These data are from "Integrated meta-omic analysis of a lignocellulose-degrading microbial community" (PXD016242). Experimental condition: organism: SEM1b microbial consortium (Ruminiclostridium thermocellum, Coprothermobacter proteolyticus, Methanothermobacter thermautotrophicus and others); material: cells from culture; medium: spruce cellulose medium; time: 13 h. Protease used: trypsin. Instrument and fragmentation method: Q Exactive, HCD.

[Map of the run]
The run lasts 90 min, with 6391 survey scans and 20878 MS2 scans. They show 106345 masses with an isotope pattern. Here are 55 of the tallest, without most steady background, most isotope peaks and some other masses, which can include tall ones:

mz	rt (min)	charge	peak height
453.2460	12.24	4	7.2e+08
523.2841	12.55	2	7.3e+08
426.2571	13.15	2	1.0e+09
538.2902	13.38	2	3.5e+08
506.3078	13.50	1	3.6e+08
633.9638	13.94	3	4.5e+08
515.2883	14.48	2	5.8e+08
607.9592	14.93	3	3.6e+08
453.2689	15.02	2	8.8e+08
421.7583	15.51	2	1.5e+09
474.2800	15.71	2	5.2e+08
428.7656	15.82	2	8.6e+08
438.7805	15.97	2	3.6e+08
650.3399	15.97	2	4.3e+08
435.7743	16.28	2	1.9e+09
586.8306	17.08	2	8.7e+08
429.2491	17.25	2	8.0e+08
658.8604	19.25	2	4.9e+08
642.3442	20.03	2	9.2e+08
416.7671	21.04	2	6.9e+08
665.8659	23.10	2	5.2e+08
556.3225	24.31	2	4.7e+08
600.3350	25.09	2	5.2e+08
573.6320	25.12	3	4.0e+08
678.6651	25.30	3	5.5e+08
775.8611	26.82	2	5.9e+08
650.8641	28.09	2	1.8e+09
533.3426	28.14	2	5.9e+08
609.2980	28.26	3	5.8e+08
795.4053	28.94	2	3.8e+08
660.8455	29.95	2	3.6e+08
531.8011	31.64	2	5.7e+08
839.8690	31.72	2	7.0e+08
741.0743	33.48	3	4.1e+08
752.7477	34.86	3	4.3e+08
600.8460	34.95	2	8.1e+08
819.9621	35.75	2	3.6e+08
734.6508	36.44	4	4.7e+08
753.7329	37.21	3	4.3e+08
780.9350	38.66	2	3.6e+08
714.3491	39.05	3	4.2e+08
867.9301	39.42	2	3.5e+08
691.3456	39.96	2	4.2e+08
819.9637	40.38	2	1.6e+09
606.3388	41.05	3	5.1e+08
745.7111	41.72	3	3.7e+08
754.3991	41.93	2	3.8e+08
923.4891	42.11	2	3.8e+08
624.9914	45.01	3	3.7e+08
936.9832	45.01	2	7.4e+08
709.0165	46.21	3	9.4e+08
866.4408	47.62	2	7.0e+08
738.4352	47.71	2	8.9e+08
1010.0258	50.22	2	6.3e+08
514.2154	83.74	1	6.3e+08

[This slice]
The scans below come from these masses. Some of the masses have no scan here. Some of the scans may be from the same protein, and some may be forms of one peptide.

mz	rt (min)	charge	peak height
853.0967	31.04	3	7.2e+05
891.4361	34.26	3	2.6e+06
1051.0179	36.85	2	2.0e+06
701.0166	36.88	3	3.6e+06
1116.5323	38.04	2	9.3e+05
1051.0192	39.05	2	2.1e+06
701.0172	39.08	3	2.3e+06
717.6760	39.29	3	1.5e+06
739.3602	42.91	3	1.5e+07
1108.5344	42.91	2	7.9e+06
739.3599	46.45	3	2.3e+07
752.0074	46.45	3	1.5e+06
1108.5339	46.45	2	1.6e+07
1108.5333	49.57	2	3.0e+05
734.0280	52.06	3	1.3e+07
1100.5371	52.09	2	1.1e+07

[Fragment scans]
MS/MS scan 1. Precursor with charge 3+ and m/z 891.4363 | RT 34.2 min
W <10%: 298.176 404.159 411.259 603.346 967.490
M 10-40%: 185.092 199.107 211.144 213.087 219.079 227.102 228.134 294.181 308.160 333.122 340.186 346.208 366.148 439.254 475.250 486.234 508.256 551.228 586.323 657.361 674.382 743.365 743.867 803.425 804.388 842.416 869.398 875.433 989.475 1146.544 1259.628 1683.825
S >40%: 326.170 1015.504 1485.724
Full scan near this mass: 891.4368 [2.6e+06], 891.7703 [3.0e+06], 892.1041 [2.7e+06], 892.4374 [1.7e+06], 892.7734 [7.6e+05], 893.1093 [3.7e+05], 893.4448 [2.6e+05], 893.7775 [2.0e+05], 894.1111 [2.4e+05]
Peaks accounted for: 326.17 b3, 1015.50 y10, 1485.72 y14, 227.10 PE internal, 213.09 b2, 439.25 b4, 1146.54 y11, 340.19 PEI internal, 1683.83 y16, 743.87 y14^2+ 13C, 508.26 y10^2+, 199.11 PT internal, 586.32 b5, 219.08 AM(ox) internal, 657.36 b6, 743.37 y14^2+, 989.48 b9, 185.09 a2, 803.43 y8, 842.42 y16^2+, 211.14 PI internal, 875.43 b8, 1259.63 y12, 366.15 FAM(ox) internal, 346.21 y4, 333.12 M(ox)AN internal, 475.25 y5, 674.38 y7, 804.39 b7, 308.16 b3-H2O, 603.35 y6, 298.18 a3, 411.26 a4, 404.16 AM(ox)AN internal
Candidates:
  DPIIFAM(ox)ANPTPEIMPDEAKEAGAK, 99%
Source protein: Malic protein NAD-binding protein (Cthe_0344, A3DCA3, Acetivibrio thermocellus)

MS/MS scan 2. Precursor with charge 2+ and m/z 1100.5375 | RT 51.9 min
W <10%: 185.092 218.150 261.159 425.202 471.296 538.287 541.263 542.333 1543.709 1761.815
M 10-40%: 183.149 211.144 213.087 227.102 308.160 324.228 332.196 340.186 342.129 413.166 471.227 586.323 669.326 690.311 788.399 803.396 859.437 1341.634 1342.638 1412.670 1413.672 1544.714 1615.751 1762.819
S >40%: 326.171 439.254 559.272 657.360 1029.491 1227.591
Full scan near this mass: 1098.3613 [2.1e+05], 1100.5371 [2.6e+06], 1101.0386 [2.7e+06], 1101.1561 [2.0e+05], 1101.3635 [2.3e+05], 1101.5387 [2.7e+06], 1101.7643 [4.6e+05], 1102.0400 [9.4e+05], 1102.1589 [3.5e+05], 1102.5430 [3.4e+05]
Compared with scan 1, this peptide measures about 472.23 Da lighter. The peaks in common include scan 1's b2, b3, b4, b5 and b6.
Peaks accounted for: 326.17 b3, 559.27 y5, 1227.59 y11, 1029.49 y9, 657.36 b6, 439.25 b4, 690.31 y6, 211.14 PI internal, 213.09 b2, 586.32 b5, 183.15 PI-CO internal, 324.23 PII internal, 340.19 PEI internal, 1342.64 y12 13C, 1341.63 y12, 1413.67 y13 13C, 788.40 b7, 1412.67 y13, 1544.71 y14 13C, 413.17 PDEA internal, 859.44 b8, 342.13 PDE internal, 1762.82 y16 13C, 227.10 PE internal, 308.16 b3-H2O, 803.40 y7, 332.20 IFA internal, 669.33 PTPEIM internal, 471.23 PEIM internal, 185.09 a2, 471.30 PIIF internal, 218.15 y2, 542.33 PIIFA internal, 1543.71 y14, 425.20 PTPE internal, 541.26 y5-H2O, 1761.82 y16, 261.16 IF internal, 538.29 PTPEI internal
Candidates:
  DPIIFAMANPTPEIMPDEAK, 99%
Source protein: Malic protein NAD-binding protein (Cthe_0344, A3DCA3, Acetivibrio thermocellus)

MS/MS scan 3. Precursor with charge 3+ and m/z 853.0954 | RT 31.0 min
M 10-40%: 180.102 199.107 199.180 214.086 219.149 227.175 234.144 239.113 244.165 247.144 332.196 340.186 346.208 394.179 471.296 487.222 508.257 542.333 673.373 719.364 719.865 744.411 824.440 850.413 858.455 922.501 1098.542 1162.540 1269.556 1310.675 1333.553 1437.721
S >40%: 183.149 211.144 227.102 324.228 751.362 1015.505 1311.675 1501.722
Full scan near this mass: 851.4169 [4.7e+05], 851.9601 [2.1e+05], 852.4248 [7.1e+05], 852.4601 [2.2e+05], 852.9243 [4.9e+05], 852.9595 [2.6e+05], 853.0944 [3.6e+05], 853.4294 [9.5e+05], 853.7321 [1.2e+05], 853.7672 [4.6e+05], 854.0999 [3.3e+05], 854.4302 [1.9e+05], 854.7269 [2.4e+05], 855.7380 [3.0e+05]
Compared with scan 1, the neutral mass is about 115.02 Da lighter. The peaks in common include that scan's y4, y10 and y10^2+. Moved by the same mass: scan 1's b3 to 211.14 (b2 here), b4 to 324.23 (b3 here), b5 to 471.30 (b4 here), b6 to 542.33 (b5 here).
Peaks accounted for: 211.14 b2, 1015.51 y10, 183.15 a2, 324.23 b3, 751.36 y14^2+, 227.10 PE internal, 1501.72 y14, 1437.72 y14-CH4SO, 542.33 b5, 227.18 II internal, 199.11 PT internal, 340.19 PEI internal, 487.22 PEIM(ox) internal, 199.18 II-CO internal, 471.30 b4, 744.41 b7, 858.46 b8, 673.37 b6, 508.26 y10^2+, 1162.54 y11, 346.21 y4, 719.87 y14-CH4SO^2+ 13C, 850.41 y16^2+, 719.36 y14-CH4SO^2+, 332.20 IFA internal, 1098.54 y11-CH4SO
Candidates:
  PIIFAMANPTPEIM(ox)PDEAKEAGAK, 90%
Source protein: Malic protein NAD-binding protein (Cthe_0344, A3DCA3, Acetivibrio thermocellus)

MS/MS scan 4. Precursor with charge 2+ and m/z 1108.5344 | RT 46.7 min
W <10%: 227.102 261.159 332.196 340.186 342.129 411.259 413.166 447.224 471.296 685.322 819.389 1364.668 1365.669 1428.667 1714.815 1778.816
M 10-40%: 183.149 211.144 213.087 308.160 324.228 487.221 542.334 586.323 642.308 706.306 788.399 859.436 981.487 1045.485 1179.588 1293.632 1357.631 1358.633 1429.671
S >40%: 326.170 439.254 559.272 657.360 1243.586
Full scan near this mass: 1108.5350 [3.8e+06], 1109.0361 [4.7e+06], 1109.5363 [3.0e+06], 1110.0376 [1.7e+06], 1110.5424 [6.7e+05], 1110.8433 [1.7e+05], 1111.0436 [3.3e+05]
Compared with scan 2, this peptide measures about 15.99 Da heavier. Recurring here: scan 2's b2, b3, b4, b5, b6, b7, b8 and y5. Shifted by that mass: that scan's y6 to 706.31, y7 to 819.39, y9 to 1045.49, y11 to 1243.59, y12 to 1357.63.
Peaks accounted for: 326.17 b3, 559.27 y5, 657.36 b6, 1243.59 y11, 439.25 b4, 1179.59 y11-CH4SO, 1045.49 y9, 211.14 PI internal, 981.49 y9-CH4SO, 586.32 b5, 213.09 b2, 324.23 PII internal, 183.15 PI-CO internal, 706.31 y6, 642.31 y6-CH4SO, 788.40 b7, 859.44 b8, 1358.63 y12 13C, 487.22 PEIM(ox) internal, 308.16 b3-H2O, 1357.63 y12, 1293.63 y12-CH4SO, 542.33 PIIFA internal, 1429.67 y13 13C, 332.20 IFA internal, 411.26 a4, 413.17 PDEA internal, 227.10 PE internal, 1428.67 y13, 340.19 PEI internal, 1365.67 y13-CH4SO 13C, 342.13 PDE internal, 1364.67 y13-CH4SO, 471.30 PIIF internal, 685.32 PTPEIM(ox) internal, 261.16 IF internal, 819.39 y7
Candidates:
  DPIIFAMANPTPEIM(ox)PDEAK, 99%
Source protein: Malic protein NAD-binding protein (Cthe_0344, A3DCA3, Acetivibrio thermocellus)

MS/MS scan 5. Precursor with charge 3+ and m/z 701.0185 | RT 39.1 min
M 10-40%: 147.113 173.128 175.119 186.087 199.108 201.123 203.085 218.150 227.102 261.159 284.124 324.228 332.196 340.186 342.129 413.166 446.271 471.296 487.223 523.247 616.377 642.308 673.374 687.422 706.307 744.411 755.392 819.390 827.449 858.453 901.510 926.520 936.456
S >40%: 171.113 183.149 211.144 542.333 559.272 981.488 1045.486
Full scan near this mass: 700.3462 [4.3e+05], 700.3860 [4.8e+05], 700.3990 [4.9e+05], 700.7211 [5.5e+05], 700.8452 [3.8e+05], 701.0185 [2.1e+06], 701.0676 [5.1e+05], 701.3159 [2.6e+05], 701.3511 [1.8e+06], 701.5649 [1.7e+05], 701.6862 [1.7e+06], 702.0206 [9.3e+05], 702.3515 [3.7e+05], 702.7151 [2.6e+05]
Against scan 4, this peptide measures about 115.02 Da lighter. Recurring here: scan 4's y5, y6, y7 and y9. Moved by the same mass: that scan's b3 to 211.14 (b2 here), b4 to 324.23 (b3 here), b5 to 471.30 (b4 here), b6 to 542.33 (b5 here), b7 to 673.37 (b6 here).
Peaks accounted for: 1045.49 y9, 183.15 a2, 981.49 y9-CH4SO, 211.14 b2, 559.27 y5, 171.11 PT-CO internal, 542.33 b5, 324.23 b3, 523.25 y9^2+, 199.11 PT internal, 673.37 b6, 227.10 PE internal, 858.45 b8, 744.41 b7, 201.12 y2-NH3, 186.09 AN internal, 487.22 PEIM(ox) internal, 642.31 y6-CH4SO, 706.31 y6, 332.20 IFA internal, 471.30 b4, 819.39 y7, 340.19 PEI internal, 218.15 y2, 147.11 y1, 342.13 PDE internal, 755.39 y7-CH4SO, 413.17 PDEA internal, 203.09 AM internal, 261.16 IF internal
Candidates:
  PIIFAMANPTPEIM(ox)PDEAK, 99%
Source protein: Malic protein NAD-binding protein (Cthe_0344, A3DCA3, Acetivibrio thermocellus)

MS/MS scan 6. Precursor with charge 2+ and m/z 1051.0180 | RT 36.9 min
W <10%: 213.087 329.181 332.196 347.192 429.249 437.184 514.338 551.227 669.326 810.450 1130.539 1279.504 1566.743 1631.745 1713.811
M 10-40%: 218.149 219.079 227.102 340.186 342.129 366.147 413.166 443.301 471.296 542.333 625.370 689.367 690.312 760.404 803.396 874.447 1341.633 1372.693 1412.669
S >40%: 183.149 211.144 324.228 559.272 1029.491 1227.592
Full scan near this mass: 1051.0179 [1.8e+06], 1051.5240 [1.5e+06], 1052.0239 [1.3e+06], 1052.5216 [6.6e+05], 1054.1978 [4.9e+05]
The same neutral mass as scan 5, at another charge, but 2 min earlier. A modification may sit on another residue here, which would move the fragments between the two sites. Shared peaks include that scan's b2, b3, b4, b5, y2 and y5.
Peaks accounted for: 559.27 y5, 211.14 b2, 1227.59 y11, 1029.49 y9, 183.15 a2, 324.23 b3, 690.31 y6, 1341.63 y12, 471.30 b4, 542.33 b5, 1412.67 y13, 342.13 PDE internal, 340.19 PEI internal, 413.17 PDEA internal, 874.45 b8, 218.15 y2, 366.15 FAM(ox) internal, 443.30 a4, 803.40 y7, 760.40 b7, 625.37 b6-CH4SO, 227.10 PE internal, 219.08 AM(ox) internal, 689.37 b6, 329.18 y3-H2O, 213.09 PD internal, 437.18 FAM(ox)A internal, 347.19 y3, 514.34 a5, 810.45 b8-CH4SO, 332.20 IFA internal, 669.33 PTPEIM internal, 1130.54 y10, 1566.74 y15-CH4SO, 1713.81 y16-CH4SO
Candidates:
  PIIFAM(ox)ANPTPEIMPDEAK, 99%
Source protein: Malic protein NAD-binding protein (Cthe_0344, A3DCA3, Acetivibrio thermocellus)

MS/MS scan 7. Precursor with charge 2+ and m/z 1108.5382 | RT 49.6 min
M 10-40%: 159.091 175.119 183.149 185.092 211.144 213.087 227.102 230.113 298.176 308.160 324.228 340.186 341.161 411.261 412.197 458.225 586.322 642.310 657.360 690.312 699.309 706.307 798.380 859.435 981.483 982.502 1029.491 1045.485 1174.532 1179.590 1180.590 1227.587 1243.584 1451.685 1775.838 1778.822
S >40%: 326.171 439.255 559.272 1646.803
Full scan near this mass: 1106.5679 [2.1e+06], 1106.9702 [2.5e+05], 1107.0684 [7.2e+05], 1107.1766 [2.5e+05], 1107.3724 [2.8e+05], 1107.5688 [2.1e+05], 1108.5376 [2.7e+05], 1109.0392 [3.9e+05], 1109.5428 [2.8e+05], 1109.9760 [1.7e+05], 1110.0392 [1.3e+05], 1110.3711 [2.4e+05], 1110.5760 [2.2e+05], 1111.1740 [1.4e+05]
Same precursor as scan 4, but 3 min later. Recurring here: scan 4's b4, b5, b6, b8, y5, y6, y9 and y11.
Peaks accounted for: 326.17 b3, 559.27 y5, 439.26 b4, 657.36 b6, 1243.58 y11, 211.14 PI internal, 213.09 b2, 1180.59 y11-CH4SO 13C, 324.23 PII internal, 1179.59 y11-CH4SO, 183.15 PI-CO internal, 586.32 b5, 1045.49 y9, 981.48 y9-CH4SO, 185.09 a2, 227.10 PE internal, 298.18 a3, 642.31 y6-CH4SO, 706.31 y6, 340.19 PEI internal, 411.26 a4, 859.44 b8, 308.16 b3-H2O
Candidates:
  DPIIFAMANPTPEIM(ox)PDEAK, 98%
Source protein: Malic protein NAD-binding protein (Cthe_0344, A3DCA3, Acetivibrio thermocellus)

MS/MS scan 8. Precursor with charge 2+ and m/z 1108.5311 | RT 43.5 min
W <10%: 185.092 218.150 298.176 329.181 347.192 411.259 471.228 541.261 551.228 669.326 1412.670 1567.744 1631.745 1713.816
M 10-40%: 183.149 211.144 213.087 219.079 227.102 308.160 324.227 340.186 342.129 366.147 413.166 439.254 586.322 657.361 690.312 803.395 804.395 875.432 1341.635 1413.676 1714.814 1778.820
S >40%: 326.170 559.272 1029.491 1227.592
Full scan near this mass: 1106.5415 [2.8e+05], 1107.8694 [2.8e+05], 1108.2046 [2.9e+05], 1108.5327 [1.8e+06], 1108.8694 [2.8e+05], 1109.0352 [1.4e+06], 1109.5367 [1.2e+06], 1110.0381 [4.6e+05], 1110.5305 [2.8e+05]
The same precursor as scan 4, but 3 min earlier. A modification may sit on another residue here, which would move the fragments between the two sites. Recurring here: scan 4's b2, b3, b4, b5, b6 and y5.
Peaks accounted for: 326.17 b3, 559.27 y5, 1227.59 y11, 1029.49 y9, 439.25 b4, 690.31 y6, 213.09 b2, 340.19 PEI internal, 657.36 b6, 211.14 PI internal, 586.32 b5, 183.15 PI-CO internal, 804.40 b7, 227.10 PE internal, 1341.64 y12, 324.23 PII internal, 308.16 b3-H2O, 413.17 PDEA internal, 1413.68 b13, 342.13 PDE internal, 803.40 y7, 366.15 FAM(ox) internal, 875.43 b8, 1714.81 y16-CH4SO 13C, 219.08 AM(ox) internal, 218.15 y2, 347.19 y3, 411.26 a4, 1412.67 y13, 1713.82 y16-CH4SO, 185.09 a2, 669.33 PTPEIM internal, 471.23 PEIM internal, 329.18 y3-H2O, 298.18 a3, 541.26 y5-H2O
Candidates:
  DPIIFAM(ox)ANPTPEIMPDEAK, 99%
Source protein: Malic protein NAD-binding protein (Cthe_0344, A3DCA3, Acetivibrio thermocellus)

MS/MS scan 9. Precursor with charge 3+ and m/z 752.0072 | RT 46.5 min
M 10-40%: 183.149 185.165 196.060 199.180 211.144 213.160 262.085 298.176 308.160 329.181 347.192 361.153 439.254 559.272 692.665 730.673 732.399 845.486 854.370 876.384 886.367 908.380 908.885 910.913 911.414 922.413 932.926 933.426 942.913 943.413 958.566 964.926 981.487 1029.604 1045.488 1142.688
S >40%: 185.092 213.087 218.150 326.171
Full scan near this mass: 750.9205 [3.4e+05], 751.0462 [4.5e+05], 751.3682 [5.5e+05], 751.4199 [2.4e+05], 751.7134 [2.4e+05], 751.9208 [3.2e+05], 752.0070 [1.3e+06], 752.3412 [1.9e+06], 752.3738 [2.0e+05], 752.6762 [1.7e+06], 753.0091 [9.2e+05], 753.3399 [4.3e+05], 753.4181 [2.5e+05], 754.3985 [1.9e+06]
Peaks accounted for: 326.17 b3, 213.09 b2, 185.09 a2, 218.15 y2, 183.15 PI-CO internal, 559.27 y5, 211.14 PI internal, 439.25 b4, 329.18 y3-H2O, 347.19 y3, 876.38 y16-CH4SO^2+, 908.89 y16^2+ 13C, 964.93 y17^2+, 730.67 p-CH4SO^3+, 933.43 y17-CH4SO^2+ 13C, 308.16 b3-H2O, 932.93 y17-CH4SO^2+, 298.18 a3, 908.38 y16^2+
Candidates:
  DPIIFAMANPTPEIM(ox)PDEAK + a calcium ion in place of two protons (+37.947 Da) (site open), 25%
  DPIIFAM(ox)ANPTPEIMPDEAK with a calcium ion in place of two protons (+37.947 Da); the site is not settled, 15%
  other, 60%
Source protein: Malic protein NAD-binding protein (Cthe_0344, A3DCA3, Acetivibrio thermocellus), if the peptide is right

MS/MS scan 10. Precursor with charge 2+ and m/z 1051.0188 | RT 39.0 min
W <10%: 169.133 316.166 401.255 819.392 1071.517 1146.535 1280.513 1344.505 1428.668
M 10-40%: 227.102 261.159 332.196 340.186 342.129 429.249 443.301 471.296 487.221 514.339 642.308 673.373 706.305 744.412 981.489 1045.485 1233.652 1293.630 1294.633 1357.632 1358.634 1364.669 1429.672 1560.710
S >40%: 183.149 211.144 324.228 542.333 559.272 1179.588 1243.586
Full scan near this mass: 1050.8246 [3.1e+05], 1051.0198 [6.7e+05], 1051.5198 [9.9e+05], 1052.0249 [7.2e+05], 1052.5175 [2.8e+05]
Same precursor as scan 6, but 2 min later. A modification may sit on another residue here, which would move the fragments between the two sites. Shared peaks include scan 6's b2, b3, b4, b5 and y5.
Peaks accounted for: 211.14 b2, 183.15 a2, 559.27 y5, 324.23 b3, 1243.59 y11, 1179.59 y11-CH4SO, 542.33 b5, 1045.49 y9, 981.49 y9-CH4SO, 471.30 b4, 332.20 IFA internal, 642.31 y6-CH4SO, 706.31 y6, 514.34 a5, 673.37 b6, 487.22 PEIM(ox) internal, 1358.63 y12 13C, 443.30 a4, 744.41 b7, 227.10 PE internal, 1364.67 y13-CH4SO, 1357.63 y12, 1294.63 y12-CH4SO 13C, 1429.67 y13 13C, 261.16 IF internal, 340.19 PEI internal, 1293.63 y12-CH4SO, 342.13 PDE internal, 819.39 y7, 1428.67 y13, 1146.54 y10
Candidates:
  PIIFAMANPTPEIM(ox)PDEAK, 99%
Source protein: Malic protein NAD-binding protein (Cthe_0344, A3DCA3, Acetivibrio thermocellus)

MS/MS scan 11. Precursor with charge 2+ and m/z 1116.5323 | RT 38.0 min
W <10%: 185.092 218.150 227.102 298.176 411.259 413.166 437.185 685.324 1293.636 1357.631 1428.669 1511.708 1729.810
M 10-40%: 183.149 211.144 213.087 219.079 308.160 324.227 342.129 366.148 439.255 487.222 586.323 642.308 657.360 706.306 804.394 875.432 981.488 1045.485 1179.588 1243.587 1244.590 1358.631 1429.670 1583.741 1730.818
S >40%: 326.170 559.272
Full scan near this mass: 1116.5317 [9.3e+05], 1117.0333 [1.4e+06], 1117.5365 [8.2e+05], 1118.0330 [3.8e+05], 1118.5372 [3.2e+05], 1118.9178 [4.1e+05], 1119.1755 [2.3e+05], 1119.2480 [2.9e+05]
Against scan 7, this peptide measures about 15.99 Da heavier. The peaks in common include that scan's b3, b4, b5, b6, y5, y6, y9 and y11. Moved by the same mass: scan 7's b8 to 875.43.
Peaks accounted for: 326.17 b3, 559.27 y5, 439.26 b4, 1244.59 y11 13C, 1243.59 y11, 1179.59 y11-CH4SO, 1045.49 y9, 981.49 y9-CH4SO, 657.36 b6, 213.09 b2, 586.32 b5, 211.14 PI internal, 706.31 y6, 487.22 PEIM(ox) internal, 183.15 PI-CO internal, 642.31 y6-CH4SO, 804.39 b7, 308.16 b3-H2O, 1730.82 y16-CH4SO 13C, 875.43 b8, 1358.63 y12 13C, 342.13 PDE internal, 366.15 FAM(ox) internal, 1429.67 y13 13C, 324.23 PII internal, 219.08 AM(ox) internal, 185.09 a2, 1357.63 y12, 685.32 PTPEIM(ox) internal, 411.26 a4, 227.10 PE internal, 413.17 PDEA internal, 218.15 y2, 1293.64 y12-CH4SO, 1428.67 y13, 1729.81 y16-CH4SO, 298.18 a3, 437.19 FAM(ox)A internal, 1511.71 y14-CH4SO
Candidates:
  DPIIFAM(ox)ANPTPEIM(ox)PDEAK, 99%
Source protein: Malic protein NAD-binding protein (Cthe_0344, A3DCA3, Acetivibrio thermocellus)

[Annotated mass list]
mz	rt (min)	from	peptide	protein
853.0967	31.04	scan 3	PIIFAMANPTPEIM(ox)PDEAKEAGAK	Malic protein NAD-binding protein (A3DCA3)
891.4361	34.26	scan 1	DPIIFAM(ox)ANPTPEIMPDEAKEAGAK	Malic protein NAD-binding protein (A3DCA3)
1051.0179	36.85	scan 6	PIIFAM(ox)ANPTPEIMPDEAK	Malic protein NAD-binding protein (A3DCA3)
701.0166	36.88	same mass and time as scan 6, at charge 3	PIIFAM(ox)ANPTPEIMPDEAK	Malic protein NAD-binding protein (A3DCA3)
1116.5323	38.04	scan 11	DPIIFAM(ox)ANPTPEIM(ox)PDEAK	Malic protein NAD-binding protein (A3DCA3)
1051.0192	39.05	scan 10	PIIFAMANPTPEIM(ox)PDEAK	Malic protein NAD-binding protein (A3DCA3)
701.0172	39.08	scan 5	PIIFAMANPTPEIM(ox)PDEAK	Malic protein NAD-binding protein (A3DCA3)
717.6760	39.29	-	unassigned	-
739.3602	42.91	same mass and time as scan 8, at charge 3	DPIIFAM(ox)ANPTPEIMPDEAK	Malic protein NAD-binding protein (A3DCA3)
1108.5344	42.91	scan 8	DPIIFAM(ox)ANPTPEIMPDEAK	Malic protein NAD-binding protein (A3DCA3)
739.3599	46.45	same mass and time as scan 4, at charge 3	DPIIFAMANPTPEIM(ox)PDEAK	Malic protein NAD-binding protein (A3DCA3)
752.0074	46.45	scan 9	DPIIFAMANPTPEIM(ox)PDEAK + a calcium ion in place of two protons (+37.947 Da) (site open) (only a guess)	Malic protein NAD-binding protein (A3DCA3), if the peptide is right
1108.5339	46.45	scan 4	DPIIFAMANPTPEIM(ox)PDEAK	Malic protein NAD-binding protein (A3DCA3)
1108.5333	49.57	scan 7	DPIIFAMANPTPEIM(ox)PDEAK	Malic protein NAD-binding protein (A3DCA3)
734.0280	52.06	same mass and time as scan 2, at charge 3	DPIIFAMANPTPEIMPDEAK	Malic protein NAD-binding protein (A3DCA3)
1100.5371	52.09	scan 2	DPIIFAMANPTPEIMPDEAK	Malic protein NAD-binding protein (A3DCA3)

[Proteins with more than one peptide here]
- Scans 1, 2, 3, 4, 5, 6, 7, 8, 10 and 11: 4 peptides of Malic protein NAD-binding protein (Cthe_0344, A3DCA3, Acetivibrio thermocellus). These scans cover residues 277-301 of its 390 residues. Scan 9 may belong here too.